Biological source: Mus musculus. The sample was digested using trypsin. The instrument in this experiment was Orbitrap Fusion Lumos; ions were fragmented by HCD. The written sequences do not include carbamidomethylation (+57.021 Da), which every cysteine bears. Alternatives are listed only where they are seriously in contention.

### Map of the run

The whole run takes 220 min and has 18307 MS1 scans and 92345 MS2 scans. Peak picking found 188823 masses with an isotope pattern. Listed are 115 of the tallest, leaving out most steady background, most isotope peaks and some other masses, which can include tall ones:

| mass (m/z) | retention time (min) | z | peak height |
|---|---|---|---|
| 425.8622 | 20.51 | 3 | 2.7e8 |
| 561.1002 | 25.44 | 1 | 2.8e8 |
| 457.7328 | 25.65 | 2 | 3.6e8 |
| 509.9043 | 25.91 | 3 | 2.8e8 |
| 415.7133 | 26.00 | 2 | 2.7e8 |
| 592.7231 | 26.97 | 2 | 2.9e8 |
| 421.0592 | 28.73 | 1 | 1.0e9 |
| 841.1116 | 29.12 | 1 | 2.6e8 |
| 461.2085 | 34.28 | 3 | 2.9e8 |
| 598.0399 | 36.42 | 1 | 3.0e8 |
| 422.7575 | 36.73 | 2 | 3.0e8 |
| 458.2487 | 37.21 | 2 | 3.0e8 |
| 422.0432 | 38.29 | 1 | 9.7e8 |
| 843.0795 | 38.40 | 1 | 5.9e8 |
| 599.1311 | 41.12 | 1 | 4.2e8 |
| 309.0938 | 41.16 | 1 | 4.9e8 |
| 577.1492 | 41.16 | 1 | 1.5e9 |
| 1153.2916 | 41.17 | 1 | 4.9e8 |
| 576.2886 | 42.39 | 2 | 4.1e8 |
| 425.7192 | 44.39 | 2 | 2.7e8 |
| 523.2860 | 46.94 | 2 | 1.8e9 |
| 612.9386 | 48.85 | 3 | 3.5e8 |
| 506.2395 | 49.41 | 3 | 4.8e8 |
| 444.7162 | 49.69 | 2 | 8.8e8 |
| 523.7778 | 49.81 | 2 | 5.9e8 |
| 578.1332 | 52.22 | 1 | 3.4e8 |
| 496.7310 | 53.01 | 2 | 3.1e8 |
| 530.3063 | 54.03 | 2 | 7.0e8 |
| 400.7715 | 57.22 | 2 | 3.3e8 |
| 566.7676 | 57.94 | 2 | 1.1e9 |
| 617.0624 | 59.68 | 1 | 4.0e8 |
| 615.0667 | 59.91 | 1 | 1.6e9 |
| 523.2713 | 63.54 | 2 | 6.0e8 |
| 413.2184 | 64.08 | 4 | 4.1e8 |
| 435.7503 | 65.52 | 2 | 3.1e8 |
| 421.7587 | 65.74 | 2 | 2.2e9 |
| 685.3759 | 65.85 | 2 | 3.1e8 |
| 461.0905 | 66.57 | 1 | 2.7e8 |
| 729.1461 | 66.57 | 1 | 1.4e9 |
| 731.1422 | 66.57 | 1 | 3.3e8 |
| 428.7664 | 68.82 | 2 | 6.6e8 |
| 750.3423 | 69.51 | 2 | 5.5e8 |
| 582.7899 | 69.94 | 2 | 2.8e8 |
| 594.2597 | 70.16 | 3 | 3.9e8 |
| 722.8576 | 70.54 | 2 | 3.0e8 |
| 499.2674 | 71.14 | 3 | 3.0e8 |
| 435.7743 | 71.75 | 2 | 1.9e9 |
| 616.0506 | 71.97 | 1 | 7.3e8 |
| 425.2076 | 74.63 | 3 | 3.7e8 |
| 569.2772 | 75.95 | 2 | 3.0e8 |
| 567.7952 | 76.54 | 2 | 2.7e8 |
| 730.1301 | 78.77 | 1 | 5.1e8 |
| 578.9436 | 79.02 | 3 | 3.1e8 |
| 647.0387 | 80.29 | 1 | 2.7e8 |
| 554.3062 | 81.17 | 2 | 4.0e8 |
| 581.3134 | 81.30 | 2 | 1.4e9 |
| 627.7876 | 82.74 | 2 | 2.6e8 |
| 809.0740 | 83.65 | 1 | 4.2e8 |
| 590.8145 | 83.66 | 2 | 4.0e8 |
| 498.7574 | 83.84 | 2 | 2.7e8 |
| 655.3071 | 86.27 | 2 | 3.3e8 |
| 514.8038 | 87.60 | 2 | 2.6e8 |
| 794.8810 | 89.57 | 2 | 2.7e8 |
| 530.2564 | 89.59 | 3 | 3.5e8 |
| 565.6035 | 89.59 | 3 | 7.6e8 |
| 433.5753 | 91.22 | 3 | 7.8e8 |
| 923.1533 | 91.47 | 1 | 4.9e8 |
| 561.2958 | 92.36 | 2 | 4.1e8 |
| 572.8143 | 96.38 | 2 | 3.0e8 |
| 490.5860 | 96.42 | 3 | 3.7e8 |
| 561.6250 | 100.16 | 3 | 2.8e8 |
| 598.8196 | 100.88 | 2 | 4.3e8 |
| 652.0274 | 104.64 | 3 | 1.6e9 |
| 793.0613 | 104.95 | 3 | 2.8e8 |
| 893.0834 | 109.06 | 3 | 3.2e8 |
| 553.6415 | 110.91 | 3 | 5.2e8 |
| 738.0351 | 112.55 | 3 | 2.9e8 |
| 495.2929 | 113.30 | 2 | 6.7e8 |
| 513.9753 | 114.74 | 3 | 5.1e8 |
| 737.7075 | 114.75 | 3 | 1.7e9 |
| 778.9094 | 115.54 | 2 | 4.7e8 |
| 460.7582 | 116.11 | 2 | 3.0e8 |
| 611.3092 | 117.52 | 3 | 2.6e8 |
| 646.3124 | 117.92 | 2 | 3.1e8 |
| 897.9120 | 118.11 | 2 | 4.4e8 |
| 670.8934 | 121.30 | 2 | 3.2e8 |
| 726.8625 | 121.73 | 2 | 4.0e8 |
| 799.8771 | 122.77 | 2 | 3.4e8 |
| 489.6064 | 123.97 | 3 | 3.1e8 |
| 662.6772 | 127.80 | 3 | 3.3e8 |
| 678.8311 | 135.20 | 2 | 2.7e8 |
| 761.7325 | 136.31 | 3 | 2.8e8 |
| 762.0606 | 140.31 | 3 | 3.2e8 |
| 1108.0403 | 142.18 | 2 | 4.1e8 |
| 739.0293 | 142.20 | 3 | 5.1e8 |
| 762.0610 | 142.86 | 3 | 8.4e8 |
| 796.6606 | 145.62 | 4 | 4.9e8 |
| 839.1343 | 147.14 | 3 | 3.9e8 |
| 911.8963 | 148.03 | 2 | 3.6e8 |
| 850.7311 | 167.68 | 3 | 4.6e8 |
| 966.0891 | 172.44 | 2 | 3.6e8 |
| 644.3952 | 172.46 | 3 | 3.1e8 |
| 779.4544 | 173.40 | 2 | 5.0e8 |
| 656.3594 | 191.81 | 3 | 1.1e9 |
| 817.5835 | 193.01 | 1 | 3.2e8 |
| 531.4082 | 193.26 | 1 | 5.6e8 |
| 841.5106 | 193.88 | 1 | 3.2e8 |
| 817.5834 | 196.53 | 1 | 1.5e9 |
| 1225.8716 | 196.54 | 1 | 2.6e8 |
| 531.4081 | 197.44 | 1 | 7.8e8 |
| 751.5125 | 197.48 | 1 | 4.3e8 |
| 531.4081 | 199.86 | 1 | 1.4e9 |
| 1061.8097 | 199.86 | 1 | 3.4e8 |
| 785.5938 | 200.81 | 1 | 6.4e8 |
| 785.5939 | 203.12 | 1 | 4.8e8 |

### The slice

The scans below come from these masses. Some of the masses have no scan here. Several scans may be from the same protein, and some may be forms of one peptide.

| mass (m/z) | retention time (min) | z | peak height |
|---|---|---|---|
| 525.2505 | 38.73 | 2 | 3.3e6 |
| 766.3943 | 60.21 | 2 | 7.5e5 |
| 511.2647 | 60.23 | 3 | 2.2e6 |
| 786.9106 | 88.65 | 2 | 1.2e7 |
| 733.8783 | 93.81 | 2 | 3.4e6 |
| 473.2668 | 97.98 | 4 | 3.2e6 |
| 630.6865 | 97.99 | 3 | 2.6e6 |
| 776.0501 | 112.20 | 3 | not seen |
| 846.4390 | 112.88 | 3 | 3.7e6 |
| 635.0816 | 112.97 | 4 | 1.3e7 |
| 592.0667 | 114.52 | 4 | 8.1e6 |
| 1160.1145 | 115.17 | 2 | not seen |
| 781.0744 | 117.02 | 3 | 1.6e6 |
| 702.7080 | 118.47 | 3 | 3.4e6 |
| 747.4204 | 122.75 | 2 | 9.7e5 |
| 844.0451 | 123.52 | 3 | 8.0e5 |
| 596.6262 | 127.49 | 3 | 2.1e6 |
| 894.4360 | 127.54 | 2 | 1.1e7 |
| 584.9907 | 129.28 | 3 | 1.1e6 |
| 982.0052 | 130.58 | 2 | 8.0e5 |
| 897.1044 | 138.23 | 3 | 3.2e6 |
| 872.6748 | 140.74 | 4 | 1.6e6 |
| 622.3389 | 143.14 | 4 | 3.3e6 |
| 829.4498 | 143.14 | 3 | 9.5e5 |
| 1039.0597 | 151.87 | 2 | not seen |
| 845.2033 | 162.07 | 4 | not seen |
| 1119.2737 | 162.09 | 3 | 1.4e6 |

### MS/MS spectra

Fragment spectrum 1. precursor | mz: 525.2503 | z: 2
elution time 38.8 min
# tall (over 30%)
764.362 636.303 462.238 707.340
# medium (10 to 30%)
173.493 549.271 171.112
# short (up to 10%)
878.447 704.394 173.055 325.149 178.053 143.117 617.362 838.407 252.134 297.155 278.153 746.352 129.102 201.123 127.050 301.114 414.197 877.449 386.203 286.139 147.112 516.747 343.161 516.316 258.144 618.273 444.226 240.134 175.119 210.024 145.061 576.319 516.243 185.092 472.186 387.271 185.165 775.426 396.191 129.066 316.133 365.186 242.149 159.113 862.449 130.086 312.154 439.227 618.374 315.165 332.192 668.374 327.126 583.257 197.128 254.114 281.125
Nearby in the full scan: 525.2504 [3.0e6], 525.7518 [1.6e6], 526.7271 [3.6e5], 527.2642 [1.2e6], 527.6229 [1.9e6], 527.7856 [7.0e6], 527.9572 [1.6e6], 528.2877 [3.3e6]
Ions assigned: y1 +K at 147.112, y2 +M at 278.153, y3 +S at 365.186, y4 +P at 462.238, y5 +S at 549.271, y6 +S at 636.303, y7 +A at 707.340, y8 +G at 764.362, y9 +L at 877.449, y9 2+ at 439.227, b2 +GD at 173.055, b3 +L at 286.139, b4 +G at 343.161, b5 +A at 414.197, y1-H2O at 129.102, y1-NH3 at 130.086, y4-H2O at 444.226, y8-H2O at 746.352, b4-H2O at 325.149, b5-H2O at 396.191, a2 at 145.061, a3 at 258.144, a4 at 315.165, a5 at 386.203, prec-H2O 2+ at 516.243, GA internal at 129.066, LG-CO internal at 143.117, LG internal at 171.112, SP internal at 185.092, LGA internal at 242.149, PSM internal at 316.133
Interpretation: GDLGASSPSMK, probability 99%
Source protein: AHNAK nucleoprotein (Ahnak, E9Q616)
Looks chimeric with: EGSASTEVLR, charge 2, m/z 524.77; its peaks: y1 at 175.119, y3 at 387.271, y4 at 516.316, y5 at 617.362, y6 at 704.394, y7 at 775.426

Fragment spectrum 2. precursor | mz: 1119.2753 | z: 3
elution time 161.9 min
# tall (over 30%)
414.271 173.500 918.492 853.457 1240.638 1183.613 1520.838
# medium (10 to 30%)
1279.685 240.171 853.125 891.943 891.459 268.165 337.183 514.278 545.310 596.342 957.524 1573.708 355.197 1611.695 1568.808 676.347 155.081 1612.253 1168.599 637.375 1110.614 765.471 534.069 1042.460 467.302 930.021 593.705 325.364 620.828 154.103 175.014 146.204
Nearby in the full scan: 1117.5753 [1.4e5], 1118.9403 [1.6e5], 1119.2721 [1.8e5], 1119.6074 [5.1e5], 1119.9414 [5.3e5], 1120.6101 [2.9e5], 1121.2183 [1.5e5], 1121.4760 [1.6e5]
Ions assigned: y4 at 414.271, y5 +M at 545.310, y6 2+ +Q at 337.183, y9 +GNL at 957.524, y11 +PE at 1183.613, y12 +G at 1240.638, y12 2+ at 620.828, y15 +SIQ at 1568.808, y18 2+ +PGI at 918.492, b15 at 1279.685, b18 +GAL at 1520.838, y13-NH3 2+ at 676.347, GP internal at 155.081, LPG internal at 268.165, PGIS internal at 355.197, PGISIQ internal at 596.342
Interpretation: GSLGAAGELKGPAIGGALPGISIQGPEGNLQMPGIK, probability 90%
Source protein: AHNAK nucleoprotein (Ahnak, E9Q616)

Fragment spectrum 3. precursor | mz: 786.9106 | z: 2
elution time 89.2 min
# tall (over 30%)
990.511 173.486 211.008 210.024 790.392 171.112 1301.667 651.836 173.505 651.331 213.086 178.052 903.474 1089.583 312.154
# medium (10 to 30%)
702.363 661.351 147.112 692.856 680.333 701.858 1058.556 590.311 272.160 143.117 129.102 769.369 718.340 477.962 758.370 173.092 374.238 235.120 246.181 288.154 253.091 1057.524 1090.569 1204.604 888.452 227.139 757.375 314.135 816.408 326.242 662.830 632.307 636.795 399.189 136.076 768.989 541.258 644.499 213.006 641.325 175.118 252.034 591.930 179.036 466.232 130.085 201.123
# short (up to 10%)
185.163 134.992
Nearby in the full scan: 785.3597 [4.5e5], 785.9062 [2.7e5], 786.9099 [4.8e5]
Ions assigned: y1 +K at 147.112, y2 +V at 246.181, y4 +GA at 374.238, y6 +SE at 590.311, y7 +A at 661.351, y8 +E at 790.392, y9 +L at 903.474, y10 +S at 990.511, y11 +V at 1089.583, y12 +D at 1204.604, y13 +P at 1301.667, y13 2+ at 651.331, y14 2+ +T at 701.858, b2 +VA at 171.112, b3 +T at 272.160, y1-H2O at 129.102, y1-NH3 at 130.085, y14-H2O 2+ at 692.856, b5-H2O at 466.232, a2 at 143.117, PDV internal at 312.154, TPD internal at 314.135, PDVS internal at 399.189, y13 2+ iso1 at 651.836, y14 2+ iso1 at 702.363
Interpretation: VATPDVSLEASEGAVK, probability 99%
Source protein: AHNAK nucleoprotein (Ahnak, E9Q616)

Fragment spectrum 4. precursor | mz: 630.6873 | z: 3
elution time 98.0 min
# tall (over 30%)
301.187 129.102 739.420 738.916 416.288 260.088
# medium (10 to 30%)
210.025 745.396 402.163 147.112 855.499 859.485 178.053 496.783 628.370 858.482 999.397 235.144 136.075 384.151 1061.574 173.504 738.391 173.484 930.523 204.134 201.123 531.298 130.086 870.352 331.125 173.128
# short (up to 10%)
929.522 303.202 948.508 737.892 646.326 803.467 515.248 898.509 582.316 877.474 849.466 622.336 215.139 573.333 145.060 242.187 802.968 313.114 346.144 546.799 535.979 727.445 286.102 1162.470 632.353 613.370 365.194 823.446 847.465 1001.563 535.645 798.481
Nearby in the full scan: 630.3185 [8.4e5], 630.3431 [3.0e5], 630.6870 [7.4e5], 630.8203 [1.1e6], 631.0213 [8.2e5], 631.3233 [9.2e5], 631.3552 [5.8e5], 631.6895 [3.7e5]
Ions assigned: y1 +K at 147.112, y3 +GV at 303.202, y4 +I at 416.288, y6 +PD at 628.370, y7 +V at 727.445, y8 +A at 798.481, y9 +G at 855.499, y10 2+ +H at 496.783, y16 2+ at 738.916, y17 2+ +K at 802.968, y17 3+ at 535.645, b10 at 898.509, b12 2+ +HG at 546.799, b13 2+ +A at 582.316, b16 2+ +VPD at 737.892, y1-H2O at 129.102, y1-NH3 at 130.086, y12-NH3 2+ at 573.333, a2 at 145.060, GLHG internal at 365.194, y17 3+ iso1 at 535.979, b16 2+ iso1 at 738.391, y16 2+ iso1 at 739.420, y17 2+ iso1 at 803.467
Interpretation: GDLKGSGLGLHGAVPDIGVK, probability 99%
Source protein: AHNAK nucleoprotein (Ahnak, E9Q616)

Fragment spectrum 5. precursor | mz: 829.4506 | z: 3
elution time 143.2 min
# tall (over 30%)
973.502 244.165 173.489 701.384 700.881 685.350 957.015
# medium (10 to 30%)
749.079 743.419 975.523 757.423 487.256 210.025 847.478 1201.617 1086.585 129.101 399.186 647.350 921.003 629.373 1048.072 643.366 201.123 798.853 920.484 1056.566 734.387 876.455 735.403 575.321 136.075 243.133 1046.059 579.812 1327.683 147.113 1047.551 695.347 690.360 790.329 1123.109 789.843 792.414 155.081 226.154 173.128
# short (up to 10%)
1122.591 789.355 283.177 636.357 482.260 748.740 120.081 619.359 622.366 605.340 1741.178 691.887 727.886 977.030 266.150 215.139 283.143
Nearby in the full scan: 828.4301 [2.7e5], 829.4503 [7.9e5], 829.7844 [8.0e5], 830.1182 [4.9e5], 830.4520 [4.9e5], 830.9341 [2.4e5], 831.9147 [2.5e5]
Ions assigned: y1 +K at 147.113, y2 +P at 244.165, y5 +LSM at 575.321, y6 +D at 690.360, y8 +SV at 876.455, y9 +P at 973.502, y9 2+ at 487.256, y10 +L at 1086.585, y11 +D at 1201.617, y14 2+ +PGV at 727.886, y18 2+ at 920.484, y19 2+ +L at 977.030, y22 2+ +GPH at 1122.591, y22 3+ at 748.740, b2 +LE at 243.133, b6 at 647.350, b7 +S at 734.387, b8 +L at 847.478, b13 2+ at 643.366, b14 2+ +D at 700.881, b15 2+ +L at 757.423, b21 2+ at 1056.566, y1-H2O at 129.101, y2-H2O at 226.154, b14-H2O 2+ at 691.887, b21-H2O 2+ at 1047.551, b21-NH3 2+ at 1048.072, a2 at 215.139, a6 at 619.359, GP internal at 155.081, LS-CO internal at 173.128, LS internal at 201.123, KGP internal at 283.177, PSVD internal at 399.186, PGVDL internal at 482.260, b14 2+ iso1 at 701.384
Interpretation: LEGPHLSLKGPGVDLPSVDLSMPK, probability 99%
Source protein: AHNAK nucleoprotein (Ahnak, E9Q616)

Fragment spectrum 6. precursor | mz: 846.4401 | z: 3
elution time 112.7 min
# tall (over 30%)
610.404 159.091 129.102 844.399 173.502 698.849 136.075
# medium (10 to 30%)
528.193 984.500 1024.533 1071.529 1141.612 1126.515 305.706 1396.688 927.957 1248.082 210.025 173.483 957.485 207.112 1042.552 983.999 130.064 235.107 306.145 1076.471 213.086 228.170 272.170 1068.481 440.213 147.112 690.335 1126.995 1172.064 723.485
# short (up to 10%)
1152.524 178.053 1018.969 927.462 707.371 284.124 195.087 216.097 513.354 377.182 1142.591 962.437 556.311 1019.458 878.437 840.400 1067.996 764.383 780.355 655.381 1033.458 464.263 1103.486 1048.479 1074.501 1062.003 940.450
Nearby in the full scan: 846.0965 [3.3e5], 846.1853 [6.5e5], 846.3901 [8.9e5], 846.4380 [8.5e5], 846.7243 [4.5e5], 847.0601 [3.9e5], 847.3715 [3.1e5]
Ions assigned: y1 +K at 147.112, y8 at 844.399, y9 +L at 957.485, y10 +N at 1071.529, y13 +PDI at 1396.688, y13 2+ at 698.849, b2 +VK at 228.170, b6 at 556.311, b7 +V at 655.381, b12 at 1042.552, b13 +V at 1141.612, y1-H2O at 129.102, y9-NH3 at 940.450, y13-NH3 2+ at 690.335, b12-H2O at 1024.533, PDIN internal at 440.213
Interpretation: VKGGVDVSGGVSVPDINLGEGHMSVK, probability 90%
Source protein: AHNAK nucleoprotein (Ahnak, E9Q616)

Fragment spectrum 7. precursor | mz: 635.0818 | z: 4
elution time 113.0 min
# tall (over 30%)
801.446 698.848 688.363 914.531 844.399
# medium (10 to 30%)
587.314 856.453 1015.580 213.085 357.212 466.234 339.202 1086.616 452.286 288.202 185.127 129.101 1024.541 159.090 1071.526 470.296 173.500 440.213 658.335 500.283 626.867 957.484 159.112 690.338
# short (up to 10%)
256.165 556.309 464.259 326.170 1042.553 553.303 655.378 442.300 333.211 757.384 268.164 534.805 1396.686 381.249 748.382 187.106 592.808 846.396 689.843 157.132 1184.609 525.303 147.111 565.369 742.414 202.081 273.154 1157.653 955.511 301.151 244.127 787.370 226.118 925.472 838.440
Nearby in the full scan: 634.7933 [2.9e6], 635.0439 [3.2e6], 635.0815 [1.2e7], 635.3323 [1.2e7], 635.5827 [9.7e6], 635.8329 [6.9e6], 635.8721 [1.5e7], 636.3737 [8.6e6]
Same neutral mass as scan 6, at another charge and at about the same time. Recurring here: that scan's b7, b12, y1, y8, y9, y10, y13 and y13 2+.
Ions assigned: y1 +K at 147.111, y3 +SV at 333.211, y6 +GHM at 658.335, y7 +E at 787.370, y8 +G at 844.399, y9 +L at 957.484, y10 +N at 1071.526, y11 +I at 1184.609, y11 2+ at 592.808, y13 +PD at 1396.686, y13 2+ at 698.848, y13 3+ at 466.234, y14 2+ +V at 748.382, b6 at 556.309, b7 +V at 655.378, b8 +S at 742.414, b10 +GG at 856.453, b12 +VS at 1042.553, y1-H2O at 129.101, y13-H2O 2+ at 689.843, y13-NH3 2+ at 690.338, b3-NH3 at 268.164, b10-H2O at 838.440, b12-H2O at 1024.541, SGG internal at 202.081, VSG-H2O internal at 226.118, VSG internal at 244.127, VSGG internal at 301.151, PDI internal at 326.170, PDIN internal at 440.213
Interpretation: VKGGVDVSGGVSVPDINLGEGHMSVK, probability 99%
Source protein: AHNAK nucleoprotein (Ahnak, E9Q616)
Looks chimeric with: IAATILTSPDLR, charge 2, m/z 635.87; its peaks: b2 at 185.127, b3 at 256.165, y2 at 288.202, b4 at 357.212, b5 at 470.296, y4 at 500.283, y5 at 587.314, y6 at 688.363, y7 at 801.446, y8 at 914.531, y9 at 1015.580, y10 at 1086.616, y11 at 1157.653

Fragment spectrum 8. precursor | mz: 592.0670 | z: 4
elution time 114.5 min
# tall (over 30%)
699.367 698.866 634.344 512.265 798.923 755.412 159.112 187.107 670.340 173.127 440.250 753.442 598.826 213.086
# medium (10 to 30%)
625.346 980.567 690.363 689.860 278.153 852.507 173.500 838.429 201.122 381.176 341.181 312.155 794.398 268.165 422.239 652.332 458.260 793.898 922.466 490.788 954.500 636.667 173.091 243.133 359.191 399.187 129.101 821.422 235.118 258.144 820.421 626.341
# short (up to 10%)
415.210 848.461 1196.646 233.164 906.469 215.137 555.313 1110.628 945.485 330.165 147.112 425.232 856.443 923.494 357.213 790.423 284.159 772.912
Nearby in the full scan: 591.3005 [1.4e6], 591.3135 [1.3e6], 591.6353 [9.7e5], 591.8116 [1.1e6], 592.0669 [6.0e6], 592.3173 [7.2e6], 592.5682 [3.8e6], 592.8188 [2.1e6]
Ions assigned: y1 +K at 147.112, y2 +M at 278.153, y3 +H at 415.210, y4 +P at 512.265, y5 +L at 625.346, y6 +K at 753.442, y7 +V at 852.507, y9 +GA at 980.567, y9 2+ at 490.788, y11 +SE at 1196.646, y11 2+ at 598.826, y12 2+ +A at 634.344, y13 2+ +E at 698.866, y14 2+ +L at 755.412, y15 2+ +S at 798.923, y16 2+ +V at 848.461, y18 2+ +PD at 954.500, y18 3+ at 636.667, b2 +VS at 187.107, b4 +VA at 357.213, b5 +T at 458.260, b6 +P at 555.313, b7 +D at 670.340, b9 +VS at 856.443, y1-H2O at 129.101, y13-H2O 2+ at 689.860, y18-H2O 2+ at 945.485, b3-H2O at 268.165, b5-H2O at 440.250, b7-H2O at 652.332, b9-H2O at 838.429, a2 at 159.112, AT internal at 173.091, SL-CO internal at 173.127, SL internal at 201.122, PD internal at 213.086, LE-CO internal at 215.137, PH internal at 235.118, LE internal at 243.133, SVA internal at 258.144, PDV internal at 312.155, SLE internal at 330.165, SVAT internal at 359.191, PDVS internal at 399.187, y13-H2O 2+ iso1 at 690.363, y13 2+ iso1 at 699.367
Interpretation: VSVATPDVSLEASEGAVKLPHMK, probability 99%
Source protein: AHNAK nucleoprotein (Ahnak, E9Q616)

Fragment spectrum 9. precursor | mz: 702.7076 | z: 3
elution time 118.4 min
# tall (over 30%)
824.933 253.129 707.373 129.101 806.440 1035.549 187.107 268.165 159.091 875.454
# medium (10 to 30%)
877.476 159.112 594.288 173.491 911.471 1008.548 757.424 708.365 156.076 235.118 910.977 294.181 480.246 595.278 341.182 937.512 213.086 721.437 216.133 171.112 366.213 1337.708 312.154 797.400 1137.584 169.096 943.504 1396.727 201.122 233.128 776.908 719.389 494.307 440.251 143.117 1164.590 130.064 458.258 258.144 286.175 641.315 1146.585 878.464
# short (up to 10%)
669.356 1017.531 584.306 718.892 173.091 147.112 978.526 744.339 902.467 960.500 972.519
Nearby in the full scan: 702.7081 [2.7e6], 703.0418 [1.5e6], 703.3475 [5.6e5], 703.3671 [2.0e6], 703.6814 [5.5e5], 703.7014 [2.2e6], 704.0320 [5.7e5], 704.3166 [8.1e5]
Relative to scan 8, the neutral mass is about 259.14 Da lighter. Recurring here: that scan's b2 and b5. Moved by the same mass: scan 8's y3 to 156.076 (y1 here), y4 to 253.129 (y2 here), y5 to 366.213 (y3 here), y6 to 494.307 (y4 here), y9 to 721.437 (y7 here).
Ions assigned: y1 +H at 156.076, y2 +P at 253.129, y3 +L at 366.213, y4 +K at 494.307, y7 +GAV at 721.437, y9 +SE at 937.512, y10 +A at 1008.548, y11 +E at 1137.584, y13 +SL at 1337.708, y13 2+ at 669.356, y14 2+ +V at 718.892, y16 2+ +PD at 824.933, y17 2+ +T at 875.454, y18 2+ +A at 910.977, y19 2+ +V at 960.500, b2 +VS at 187.107, b3 +V at 286.175, b5 +AT at 458.258, y2-H2O at 235.118, y18-NH3 2+ at 902.467, b2-H2O at 169.096, b3-H2O at 268.165, b5-H2O at 440.251, a2 at 159.112, VA-CO internal at 143.117, VA internal at 171.112, AT internal at 173.091, SL internal at 201.122, PD internal at 213.086, SVA internal at 258.144, PDV internal at 312.154, PDVSLE internal at 641.315, y14 2+ iso1 at 719.389, y18 2+ iso1 at 911.471
Interpretation: VSVATPDVSLEASEGAVKLPH, probability 99%
Source protein: AHNAK nucleoprotein (Ahnak, E9Q616)

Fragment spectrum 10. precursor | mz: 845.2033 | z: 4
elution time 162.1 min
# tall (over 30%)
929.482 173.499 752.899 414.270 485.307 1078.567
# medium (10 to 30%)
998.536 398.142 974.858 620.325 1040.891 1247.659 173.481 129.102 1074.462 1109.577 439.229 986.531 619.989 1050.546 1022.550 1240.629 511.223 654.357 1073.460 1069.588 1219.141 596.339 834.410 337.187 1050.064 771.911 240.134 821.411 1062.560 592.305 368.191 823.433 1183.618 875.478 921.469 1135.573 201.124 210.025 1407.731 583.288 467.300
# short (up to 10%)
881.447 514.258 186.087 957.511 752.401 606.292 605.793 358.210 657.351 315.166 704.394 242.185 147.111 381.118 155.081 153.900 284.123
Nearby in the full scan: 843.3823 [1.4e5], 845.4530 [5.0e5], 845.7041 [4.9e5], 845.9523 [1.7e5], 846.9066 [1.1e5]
Ions assigned: no ion series assigned
Interpretation: no peptide assigned

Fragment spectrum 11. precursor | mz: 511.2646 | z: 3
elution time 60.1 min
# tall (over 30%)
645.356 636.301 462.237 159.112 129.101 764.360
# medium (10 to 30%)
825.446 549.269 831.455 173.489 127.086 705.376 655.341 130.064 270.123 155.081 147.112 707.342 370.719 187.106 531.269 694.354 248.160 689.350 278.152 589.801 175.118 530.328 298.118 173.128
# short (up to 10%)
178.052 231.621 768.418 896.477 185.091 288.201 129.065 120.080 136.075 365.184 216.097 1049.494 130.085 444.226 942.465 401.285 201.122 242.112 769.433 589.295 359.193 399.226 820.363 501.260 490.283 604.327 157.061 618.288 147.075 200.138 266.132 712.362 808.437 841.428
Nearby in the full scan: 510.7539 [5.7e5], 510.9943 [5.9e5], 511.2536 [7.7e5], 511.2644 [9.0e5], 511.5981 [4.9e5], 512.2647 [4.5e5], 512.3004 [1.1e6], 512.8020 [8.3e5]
Relative to scan 1, this peptide measures about 482.29 Da heavier. Recurring here: scan 1's y1, y2, y3, y4, y5, y6, y7 and y8. Shifted by that mass: that scan's b2 to 655.341 (b7 here), b3 to 768.418 (b8 here), b4 to 825.446 (b9 here), b5 to 896.477 (b10 here).
Ions assigned: y1 +K at 147.112, y2 +M at 278.152, y3 +S at 365.184, y4 +P at 462.237, y4 2+ at 231.621, y5 +S at 549.269, y6 +S at 636.301, y7 +A at 707.342, y8 +G at 764.360, y11 +GDL at 1049.494, y12 2+ +K at 589.295, y14 2+ +SL at 689.350, b2 +GP at 155.081, b3 +S at 242.112, b7 at 655.341, b8 +L at 768.418, b9 +G at 825.446, b10 +A at 896.477, y1-H2O at 129.101, y1-NH3 at 130.085, y4-H2O at 444.226, y5-H2O at 531.269, y5-H2O 2+ at 266.132, y6-H2O at 618.288, a2 at 127.086, GA internal at 129.065, SL-CO internal at 173.128, PS internal at 185.091, SL internal at 201.122, GAS internal at 216.097
Interpretation: GPSLKGDLGASSPSMK, probability 99%
Source protein: AHNAK nucleoprotein (Ahnak, E9Q616)

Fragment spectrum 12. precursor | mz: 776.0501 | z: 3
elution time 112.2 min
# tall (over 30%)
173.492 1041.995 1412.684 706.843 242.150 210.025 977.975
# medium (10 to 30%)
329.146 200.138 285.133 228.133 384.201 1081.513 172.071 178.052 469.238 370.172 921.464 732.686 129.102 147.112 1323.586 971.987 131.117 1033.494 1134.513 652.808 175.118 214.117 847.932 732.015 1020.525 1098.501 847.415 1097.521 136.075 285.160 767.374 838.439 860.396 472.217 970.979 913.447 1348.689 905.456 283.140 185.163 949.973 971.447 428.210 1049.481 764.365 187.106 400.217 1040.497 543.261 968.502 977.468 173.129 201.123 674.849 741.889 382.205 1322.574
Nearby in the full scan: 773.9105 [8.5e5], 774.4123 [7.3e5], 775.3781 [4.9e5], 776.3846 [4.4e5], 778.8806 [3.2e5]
Ions assigned: y1 +K at 147.112, y8 at 860.396, y13 at 1412.684, y13 2+ at 706.843, y19 2+ at 949.973, b3 +GGV at 214.117, b4 +D at 329.146, b5 +V at 428.210, y1-H2O at 129.102, y13-CH4SO at 1348.689, y13-CH4SO 2+ at 674.849, b23-H2O 2+ at 1081.513, a5 at 400.217
Interpretation: GGVDVSGGVSVPDINLGEGHM(+15.99)SVK, probability 90%
Source protein: AHNAK nucleoprotein (Ahnak, E9Q616)

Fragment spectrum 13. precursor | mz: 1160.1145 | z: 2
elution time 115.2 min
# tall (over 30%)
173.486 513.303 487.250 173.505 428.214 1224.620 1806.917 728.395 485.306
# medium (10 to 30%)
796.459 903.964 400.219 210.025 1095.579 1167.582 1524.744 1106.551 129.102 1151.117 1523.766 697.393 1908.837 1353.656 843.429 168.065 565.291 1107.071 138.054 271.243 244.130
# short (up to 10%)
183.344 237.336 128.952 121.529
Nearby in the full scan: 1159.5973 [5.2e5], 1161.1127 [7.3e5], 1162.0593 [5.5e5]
Ions assigned: y5 at 487.250, y7 +LQ at 728.395, y8 +D at 843.429, y11 +PNI at 1167.582, y12 +G at 1224.620, y13 +E at 1353.656, y15 +GL at 1523.766, y18 +PSV at 1806.917, y18 2+ at 903.964, b5 at 513.303, b7 +PS at 697.393, b8 +V at 796.459, y1-H2O at 129.102, a5 at 485.306, prec-H2O 2+ at 1151.117, SVG internal at 244.130, KGDV internal at 400.219
Interpretation: IKGDVPSVGLEGPNIDLQGPEGK, probability 90%
Source protein: AHNAK nucleoprotein (Ahnak, E9Q616)

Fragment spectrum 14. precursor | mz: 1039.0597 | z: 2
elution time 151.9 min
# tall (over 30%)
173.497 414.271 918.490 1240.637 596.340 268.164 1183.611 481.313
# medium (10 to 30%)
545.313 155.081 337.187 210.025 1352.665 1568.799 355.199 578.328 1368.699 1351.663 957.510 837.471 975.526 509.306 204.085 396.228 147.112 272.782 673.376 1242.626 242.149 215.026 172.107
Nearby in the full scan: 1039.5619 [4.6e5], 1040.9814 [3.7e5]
Compared with scan 2, this peptide measures about 1278.70 Da lighter. The peaks in common include that scan's y4, y5, y9, y11, y12, y15 and y18 2+.
Ions assigned: y1 +K at 147.112, y4 +PGI at 414.271, y5 +M at 545.313, y6 +Q at 673.376, y9 +GNL at 957.510, y11 +PE at 1183.611, y12 +G at 1240.637, y13 +Q at 1368.699, y15 +SI at 1568.799, y18 2+ +PGI at 918.490, b3 +GAL at 242.149, b5 +PG at 396.228, b6 +I at 509.306, b7 +S at 596.340, b9 +IQ at 837.471, y13-NH3 at 1351.663, b7-H2O at 578.328, a6 at 481.313, PG internal at 155.081, LPG internal at 268.164, PGIS internal at 355.199, y13-NH3 iso1 at 1352.665
Interpretation: GALPGISIQGPEGNLQMPGIK, probability 99%
Source protein: AHNAK nucleoprotein (Ahnak, E9Q616)

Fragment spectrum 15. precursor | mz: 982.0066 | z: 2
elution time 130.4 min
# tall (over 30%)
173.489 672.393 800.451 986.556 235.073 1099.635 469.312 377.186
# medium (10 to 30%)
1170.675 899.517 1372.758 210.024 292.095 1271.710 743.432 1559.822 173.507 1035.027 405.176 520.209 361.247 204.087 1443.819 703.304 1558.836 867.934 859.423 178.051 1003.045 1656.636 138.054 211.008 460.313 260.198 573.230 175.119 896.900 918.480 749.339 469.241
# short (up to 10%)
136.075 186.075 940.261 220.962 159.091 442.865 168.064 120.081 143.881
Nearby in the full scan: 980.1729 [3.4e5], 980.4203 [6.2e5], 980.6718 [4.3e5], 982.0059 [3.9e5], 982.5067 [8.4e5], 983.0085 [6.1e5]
Ions assigned: y2 +LK at 260.198, y3 +T at 361.247, y4 +V at 460.313, y6 +PD at 672.393, y7 +A at 743.432, y8 +G at 800.451, y9 +V at 899.517, y10 +S at 986.556, y11 +L at 1099.635, y12 +A at 1170.675, y13 +T at 1271.710, y14 +T at 1372.758, y15 +A at 1443.819, y16 +D at 1558.836, b2 +M(+15.99)S at 235.073, b3 +G at 292.095, b4 +I at 405.176, b5 +D at 520.209, b6-H2O at 573.230, a4 at 377.186
Interpretation: M(+15.99)SGIDATTALSVGAPDVTLK, probability 99%
Source protein: AHNAK nucleoprotein (Ahnak, E9Q616)

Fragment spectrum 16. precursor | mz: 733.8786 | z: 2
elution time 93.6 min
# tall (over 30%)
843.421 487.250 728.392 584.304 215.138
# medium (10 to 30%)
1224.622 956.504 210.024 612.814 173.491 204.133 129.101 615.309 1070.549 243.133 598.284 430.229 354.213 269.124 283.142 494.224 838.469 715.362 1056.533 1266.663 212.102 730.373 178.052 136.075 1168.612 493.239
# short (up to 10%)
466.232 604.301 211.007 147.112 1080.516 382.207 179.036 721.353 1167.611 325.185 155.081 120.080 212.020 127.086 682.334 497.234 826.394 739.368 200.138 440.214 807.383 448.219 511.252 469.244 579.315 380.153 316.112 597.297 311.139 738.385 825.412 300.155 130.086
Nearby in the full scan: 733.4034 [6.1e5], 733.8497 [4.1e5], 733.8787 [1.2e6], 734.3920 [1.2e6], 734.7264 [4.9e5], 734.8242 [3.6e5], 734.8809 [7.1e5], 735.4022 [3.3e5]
Against scan 13, this peptide measures about 852.47 Da lighter. The peaks in common include that scan's y5, y7, y8 and y12.
Ions assigned: y1 +K at 147.112, y2 +G at 204.133, y4 +PE at 430.229, y5 +G at 487.250, y6 +Q at 615.309, y7 +L at 728.392, y8 +D at 843.421, y9 +I at 956.504, y10 +N at 1070.549, y11 +P at 1167.611, y11 2+ at 584.304, y12 +G at 1224.622, y12 2+ at 612.814, b2 +LE at 243.133, b3 +G at 300.155, b5 +PN at 511.252, b7 +ID at 739.368, y1-H2O at 129.101, y1-NH3 at 130.086, y5-H2O at 469.244, y6-H2O at 597.297, y6-NH3 at 598.284, y8-H2O at 825.412, y8-NH3 at 826.394, y12-NH3 2+ at 604.301, b5-H2O at 493.239, b5-NH3 at 494.224, b7-H2O at 721.353, a2 at 215.138, GP-CO internal at 127.086, GP internal at 155.081, PN internal at 212.102, GPN internal at 269.124, QGP internal at 283.142, PNI internal at 325.185, GPNI internal at 382.207, PNID internal at 440.214, y11 iso1 at 1168.612
Interpretation: LEGPNIDLQGPEGK, probability 99%
Source protein: AHNAK nucleoprotein (Ahnak, E9Q616)

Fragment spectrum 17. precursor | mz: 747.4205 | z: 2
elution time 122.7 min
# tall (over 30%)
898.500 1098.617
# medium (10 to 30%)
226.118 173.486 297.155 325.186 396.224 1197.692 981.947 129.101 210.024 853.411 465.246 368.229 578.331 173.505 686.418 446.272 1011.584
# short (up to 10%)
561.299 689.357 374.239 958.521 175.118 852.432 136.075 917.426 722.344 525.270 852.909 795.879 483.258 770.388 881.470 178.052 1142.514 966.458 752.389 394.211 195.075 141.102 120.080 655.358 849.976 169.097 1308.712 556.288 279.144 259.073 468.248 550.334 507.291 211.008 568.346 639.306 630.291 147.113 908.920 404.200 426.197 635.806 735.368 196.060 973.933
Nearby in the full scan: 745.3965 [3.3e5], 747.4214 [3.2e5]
Ions assigned: y1 +K at 147.113, y3 +NL at 374.239, y6 +VNV at 686.418, y8 +PD at 898.500, y9 +I at 1011.584, y10 +S at 1098.617, y11 +V at 1197.692, b2 +AP at 169.097, b3 +Q at 297.155, b4 +V at 396.224, b5 +S at 483.258, y1-H2O at 129.101, y8-NH3 at 881.470, y12-NH3 at 1308.712, b3-H2O at 279.144, b5-H2O at 465.246, b6-H2O at 578.331, a2 at 141.102, a4 at 368.229, PQ internal at 226.118, PQV internal at 325.186, PDVN internal at 426.197, PDVNV internal at 525.270, PDVNVN internal at 639.306
Interpretation: APQVSIPDVNVNLK, probability 99%
Source protein: AHNAK nucleoprotein (Ahnak, E9Q616)

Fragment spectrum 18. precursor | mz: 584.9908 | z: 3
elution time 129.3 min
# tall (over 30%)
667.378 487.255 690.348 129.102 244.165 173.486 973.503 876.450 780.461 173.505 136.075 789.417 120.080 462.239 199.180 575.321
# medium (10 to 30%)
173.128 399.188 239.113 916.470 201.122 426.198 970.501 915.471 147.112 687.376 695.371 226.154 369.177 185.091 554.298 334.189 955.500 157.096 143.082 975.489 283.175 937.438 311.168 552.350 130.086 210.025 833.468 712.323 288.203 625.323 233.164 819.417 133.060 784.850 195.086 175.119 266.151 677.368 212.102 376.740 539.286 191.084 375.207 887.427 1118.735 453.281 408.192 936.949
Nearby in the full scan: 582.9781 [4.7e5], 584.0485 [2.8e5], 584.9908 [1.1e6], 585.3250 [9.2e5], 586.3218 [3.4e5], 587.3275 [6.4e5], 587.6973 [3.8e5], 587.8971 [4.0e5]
Compared with scan 5, this peptide measures about 733.38 Da lighter. Shared peaks include that scan's y1, y2, y5, y6, y8, y9 and y9 2+. Moved by the same mass, divided by the ion's charge: scan 5's b14 2+ to 334.189 (b7 2+ here).
Ions assigned: y1 +K at 147.112, y2 +P at 244.165, y3 +M at 375.207, y4 +S at 462.239, y5 +L at 575.321, y6 +D at 690.348, y7 +V at 789.417, y8 +S at 876.450, y9 +P at 973.503, y9 2+ at 487.255, b5 at 453.281, b6 +V at 552.350, b7 +D at 667.378, b7 2+ at 334.189, b8 +L at 780.461, y1-H2O at 129.102, y1-NH3 at 130.086, y2-H2O at 226.154, y9-H2O at 955.500, GV internal at 157.096, LS-CO internal at 173.128, PS internal at 185.091, LS internal at 201.122, GPG internal at 212.102, KGP internal at 283.175, GPGV internal at 311.168, PGVD internal at 369.177, PSVD internal at 399.188
Interpretation: LKGPGVDLPSVDLSMPK, probability 99%
Source protein: AHNAK nucleoprotein (Ahnak, E9Q616)

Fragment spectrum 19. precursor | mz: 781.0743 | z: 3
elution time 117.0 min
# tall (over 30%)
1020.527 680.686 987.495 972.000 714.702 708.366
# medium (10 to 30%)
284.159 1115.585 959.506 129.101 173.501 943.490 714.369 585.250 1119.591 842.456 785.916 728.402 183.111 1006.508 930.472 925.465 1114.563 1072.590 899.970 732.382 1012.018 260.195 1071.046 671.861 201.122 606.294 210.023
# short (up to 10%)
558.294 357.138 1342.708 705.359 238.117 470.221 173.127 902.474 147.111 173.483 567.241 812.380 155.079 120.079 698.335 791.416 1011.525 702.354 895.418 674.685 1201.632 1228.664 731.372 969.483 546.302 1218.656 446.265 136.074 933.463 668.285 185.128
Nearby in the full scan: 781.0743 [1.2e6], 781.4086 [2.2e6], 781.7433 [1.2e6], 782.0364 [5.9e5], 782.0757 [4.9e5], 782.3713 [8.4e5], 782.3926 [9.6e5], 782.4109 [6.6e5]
Ions assigned: y1 +K at 147.111, y2 +L at 260.195, y4 +GE at 446.265, y5 +C at 606.294, y6 +V at 705.359, y8 +PQ at 930.472, y9 +G at 987.495, y10 +K at 1115.585, y10 2+ at 558.294, y11 +I at 1228.664, y12 +N at 1342.708, y12 2+ at 671.861, y13 2+ +I at 728.402, y14 2+ +D at 785.916, y15 2+ +L at 842.456, y16 2+ +D at 899.970, y17 2+ +S at 943.490, y18 2+ +G at 972.000, y19 2+ +P at 1020.527, y19 3+ at 680.686, y20 2+ +T at 1071.046, y20 3+ at 714.369, y21 2+ +S at 1114.563, b2 +IS at 201.122, y1-H2O at 129.101, y9-H2O at 969.483, y19-H2O 2+ at 1011.525, y19-NH3 2+ at 1012.018, b2-H2O at 183.111, b3-H2O at 284.159, a2 at 173.127, PG internal at 155.079, PGSD internal at 357.138, PGSDL internal at 470.221, PGSDLD internal at 585.250, y20 3+ iso1 at 714.702
Interpretation: ISTPGSDLDINIKGPQVCGELK, probability 99%
Source protein: AHNAK nucleoprotein (Ahnak, E9Q616)

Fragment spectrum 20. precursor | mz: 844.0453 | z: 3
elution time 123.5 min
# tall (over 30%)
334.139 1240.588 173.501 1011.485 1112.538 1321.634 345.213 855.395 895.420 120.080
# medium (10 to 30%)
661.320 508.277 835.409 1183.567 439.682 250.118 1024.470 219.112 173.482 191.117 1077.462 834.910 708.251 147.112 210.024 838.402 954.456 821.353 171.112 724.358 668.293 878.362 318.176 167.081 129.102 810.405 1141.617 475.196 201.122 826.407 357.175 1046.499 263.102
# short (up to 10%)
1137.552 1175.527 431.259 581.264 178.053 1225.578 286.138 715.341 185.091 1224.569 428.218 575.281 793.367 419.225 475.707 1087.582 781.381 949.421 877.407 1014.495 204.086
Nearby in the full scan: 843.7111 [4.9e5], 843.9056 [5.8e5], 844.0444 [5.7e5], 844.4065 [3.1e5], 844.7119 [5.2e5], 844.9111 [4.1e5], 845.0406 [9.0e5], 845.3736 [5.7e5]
Ions assigned: y1 +K at 147.112, y5 at 581.264, y6 +S at 668.293, y7 +L at 781.381, y8 +G at 838.402, y9 +G at 895.420, y10 +E at 1024.470, y11 +L at 1137.552, y12 +S at 1224.569, y13 +P at 1321.634, y13 2+ at 661.320, b7 at 708.251, b9 +IG at 878.362, b11 +AQ at 1077.462, y1-H2O at 129.102, y9-H2O at 877.407, LEGG internal at 357.175, y12 iso1 at 1225.578
Interpretation: M(+15.99)EGGSTEIGAQMPSLEGGLSTSDMK at M+1, probability 99%
Source protein: AHNAK nucleoprotein (Ahnak, E9Q616)

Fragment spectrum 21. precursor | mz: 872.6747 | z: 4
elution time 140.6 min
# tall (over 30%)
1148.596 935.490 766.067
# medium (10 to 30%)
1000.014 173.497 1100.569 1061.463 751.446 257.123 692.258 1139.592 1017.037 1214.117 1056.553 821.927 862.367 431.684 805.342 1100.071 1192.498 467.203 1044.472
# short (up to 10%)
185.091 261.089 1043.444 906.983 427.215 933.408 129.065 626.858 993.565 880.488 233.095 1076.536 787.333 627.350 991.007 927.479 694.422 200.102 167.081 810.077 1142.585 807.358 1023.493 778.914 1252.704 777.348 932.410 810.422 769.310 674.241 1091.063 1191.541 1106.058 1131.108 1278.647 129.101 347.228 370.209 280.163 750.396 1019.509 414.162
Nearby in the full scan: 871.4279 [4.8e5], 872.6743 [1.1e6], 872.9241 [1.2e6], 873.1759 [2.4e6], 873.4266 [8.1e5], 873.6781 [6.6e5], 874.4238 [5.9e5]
Ions assigned: y3 +SLK at 347.228, y6 +PHL at 694.422, y7 +G at 751.446, y8 +E at 880.488, y9 +L at 993.565, y11 +MK at 1252.704, y11 2+ at 626.858, y15 2+ at 821.927, y17 2+ +GL at 906.983, y18 2+ +G at 935.490, y19 2+ +E at 1000.014, y20 2+ +L at 1056.553, y21 2+ +S at 1100.071, y22 2+ +P at 1148.596, y22 3+ at 766.067, y23 2+ +M at 1214.117, y32 3+ at 1076.536, b2 +ME at 261.089, b7 at 692.258, b8 +I at 805.342, b9 +G at 862.367, b10 +A at 933.408, b11 +Q at 1061.463, b12 +M at 1192.498, y1-H2O at 129.101, y19-H2O 2+ at 991.007, y21-H2O 2+ at 1091.063, y22-H2O 2+ at 1139.592, b7-H2O at 674.241, b8-H2O at 787.333, b11-H2O at 1043.444, a2 at 233.095, a8 at 777.348, GA internal at 129.065, PS-H2O internal at 167.081, PS internal at 185.091, AQ internal at 200.102, GAQ internal at 257.123, IGAQ internal at 370.209, y21 2+ iso1 at 1100.569
Interpretation: MEGGSTEIGAQMPSLEGGLSTSDMKLEGPHLSLK, probability 99%
Source protein: AHNAK nucleoprotein (Ahnak, E9Q616)

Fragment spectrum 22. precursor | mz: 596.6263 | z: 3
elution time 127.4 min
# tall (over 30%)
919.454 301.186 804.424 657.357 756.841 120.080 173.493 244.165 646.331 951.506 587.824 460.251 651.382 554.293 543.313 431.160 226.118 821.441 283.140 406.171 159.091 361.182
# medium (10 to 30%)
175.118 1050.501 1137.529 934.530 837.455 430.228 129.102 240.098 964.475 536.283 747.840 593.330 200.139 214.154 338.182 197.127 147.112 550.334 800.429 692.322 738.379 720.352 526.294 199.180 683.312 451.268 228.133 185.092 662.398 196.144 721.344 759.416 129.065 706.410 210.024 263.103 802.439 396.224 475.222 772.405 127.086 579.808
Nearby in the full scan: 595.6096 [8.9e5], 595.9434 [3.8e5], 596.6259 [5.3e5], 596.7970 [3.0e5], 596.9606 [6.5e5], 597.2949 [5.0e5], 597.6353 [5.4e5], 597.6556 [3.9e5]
Ions assigned: y1 +K at 147.112, y2 +P at 244.165, y3 +G at 301.186, y4 +E at 430.228, y5 +L at 543.313, y6 +N at 657.357, y7 +F at 804.424, y8 +D at 919.454, y9 +M at 1050.501, y10 +S at 1137.529, b3 +GPQ at 283.140, b4 +I at 396.224, b6 +SA at 554.293, b8 +PS at 738.379, y1-H2O at 129.102, b6-H2O at 536.283, b8-NH3 at 721.344, a2 at 127.086, PSMD internal at 431.160, imm. F at 120.080
Interpretation: GPQISAPSMDFNLEGPK, probability 99%
Source protein: AHNAK nucleoprotein (Ahnak, E9Q616)

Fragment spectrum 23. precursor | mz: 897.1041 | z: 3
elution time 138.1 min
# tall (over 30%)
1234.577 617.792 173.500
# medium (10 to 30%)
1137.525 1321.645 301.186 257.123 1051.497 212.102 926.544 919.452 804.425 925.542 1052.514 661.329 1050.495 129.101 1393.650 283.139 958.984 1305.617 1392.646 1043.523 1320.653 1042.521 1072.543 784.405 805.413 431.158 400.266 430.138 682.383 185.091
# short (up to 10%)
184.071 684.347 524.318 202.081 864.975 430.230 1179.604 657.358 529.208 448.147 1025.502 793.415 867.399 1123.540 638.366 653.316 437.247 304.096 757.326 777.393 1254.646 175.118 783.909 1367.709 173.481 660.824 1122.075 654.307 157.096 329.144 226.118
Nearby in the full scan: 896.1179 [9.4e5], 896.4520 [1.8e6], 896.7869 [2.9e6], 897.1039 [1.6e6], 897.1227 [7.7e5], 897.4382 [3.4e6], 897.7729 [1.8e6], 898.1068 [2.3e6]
Compared with scan 22, this peptide measures about 901.43 Da heavier. Shared peaks include scan 22's y3, y4, y6, y7, y8, y9 and y10.
Ions assigned: y3 +GPK at 301.186, y4 +E at 430.230, y6 +NL at 657.358, y7 +F at 804.425, y8 +D at 919.452, y9 +M at 1050.495, y10 +S at 1137.525, y11 +P at 1234.577, y11 2+ at 617.792, y12 +A at 1305.617, y12 2+ at 653.316, y13 +S at 1392.646, b3 +GSG at 202.081, b5 +MD at 448.147, y1-H2O at 129.101, b3-H2O at 184.071, b5-H2O at 430.138, b6-H2O at 529.208, b8-NH3 at 757.326, PS-CO internal at 157.096, PS internal at 185.091, PQ internal at 226.118, GPQ internal at 283.139, GMD internal at 304.096, DVN internal at 329.144, PSMD internal at 431.158, y13 iso1 at 1393.650
Interpretation: GSGMDVNLKGPQISAPSMDFNLEGPK, probability 90%
Source protein: AHNAK nucleoprotein (Ahnak, E9Q616)

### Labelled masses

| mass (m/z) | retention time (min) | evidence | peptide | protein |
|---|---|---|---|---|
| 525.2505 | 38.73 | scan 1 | GDLGASSPSMK | Ahnak |
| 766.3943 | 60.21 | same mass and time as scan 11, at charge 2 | GPSLKGDLGASSPSMK | Ahnak |
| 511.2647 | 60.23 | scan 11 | GPSLKGDLGASSPSMK | Ahnak |
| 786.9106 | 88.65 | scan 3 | VATPDVSLEASEGAVK | Ahnak |
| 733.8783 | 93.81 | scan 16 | LEGPNIDLQGPEGK | Ahnak |
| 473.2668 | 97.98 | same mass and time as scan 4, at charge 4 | GDLKGSGLGLHGAVPDIGVK | Ahnak |
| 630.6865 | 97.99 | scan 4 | GDLKGSGLGLHGAVPDIGVK | Ahnak |
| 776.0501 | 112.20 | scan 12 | GGVDVSGGVSVPDINLGEGHM(+15.99)SVK | Ahnak |
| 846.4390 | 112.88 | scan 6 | VKGGVDVSGGVSVPDINLGEGHMSVK | Ahnak |
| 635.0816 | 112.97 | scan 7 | VKGGVDVSGGVSVPDINLGEGHMSVK | Ahnak |
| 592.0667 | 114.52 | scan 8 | VSVATPDVSLEASEGAVKLPHMK | Ahnak |
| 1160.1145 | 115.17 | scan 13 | IKGDVPSVGLEGPNIDLQGPEGK | Ahnak |
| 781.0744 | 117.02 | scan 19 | ISTPGSDLDINIKGPQVCGELK | Ahnak |
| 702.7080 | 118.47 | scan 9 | VSVATPDVSLEASEGAVKLPH | Ahnak |
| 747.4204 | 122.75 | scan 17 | APQVSIPDVNVNLK | Ahnak |
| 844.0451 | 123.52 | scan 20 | M(+15.99)EGGSTEIGAQMPSLEGGLSTSDMK at M+1 | Ahnak |
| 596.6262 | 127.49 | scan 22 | GPQISAPSMDFNLEGPK | Ahnak |
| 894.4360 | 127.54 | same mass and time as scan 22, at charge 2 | GPQISAPSMDFNLEGPK | Ahnak |
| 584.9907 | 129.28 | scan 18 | LKGPGVDLPSVDLSMPK | Ahnak |
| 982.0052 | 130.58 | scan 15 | M(+15.99)SGIDATTALSVGAPDVTLK | Ahnak |
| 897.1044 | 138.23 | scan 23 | GSGMDVNLKGPQISAPSMDFNLEGPK | Ahnak |
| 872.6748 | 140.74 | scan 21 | MEGGSTEIGAQMPSLEGGLSTSDMKLEGPHLSLK | Ahnak |
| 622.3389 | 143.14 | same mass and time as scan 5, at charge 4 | LEGPHLSLKGPGVDLPSVDLSMPK | Ahnak |
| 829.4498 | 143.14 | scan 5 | LEGPHLSLKGPGVDLPSVDLSMPK | Ahnak |
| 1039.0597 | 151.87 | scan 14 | GALPGISIQGPEGNLQMPGIK | Ahnak |
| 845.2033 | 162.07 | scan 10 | unknown | - |
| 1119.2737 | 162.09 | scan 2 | GSLGAAGELKGPAIGGALPGISIQGPEGNLQMPGIK | Ahnak |

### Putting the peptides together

- Scans 1, 2, 3, 4, 5, 6, 7, 8, 9, 11, 12, 13, 14, 15, 16, 17, 18, 19, 20, 21, 22 and 23: 21 peptides of AHNAK nucleoprotein (Ahnak, E9Q616). These scans cover residues 4971-4984, 4988-5010, 5028-5076, 5088-5103, 5127-5146, 5165-5187, 5193-5240, 5243-5278, 5298-5317 and 5339-5364 of its 5656 residues.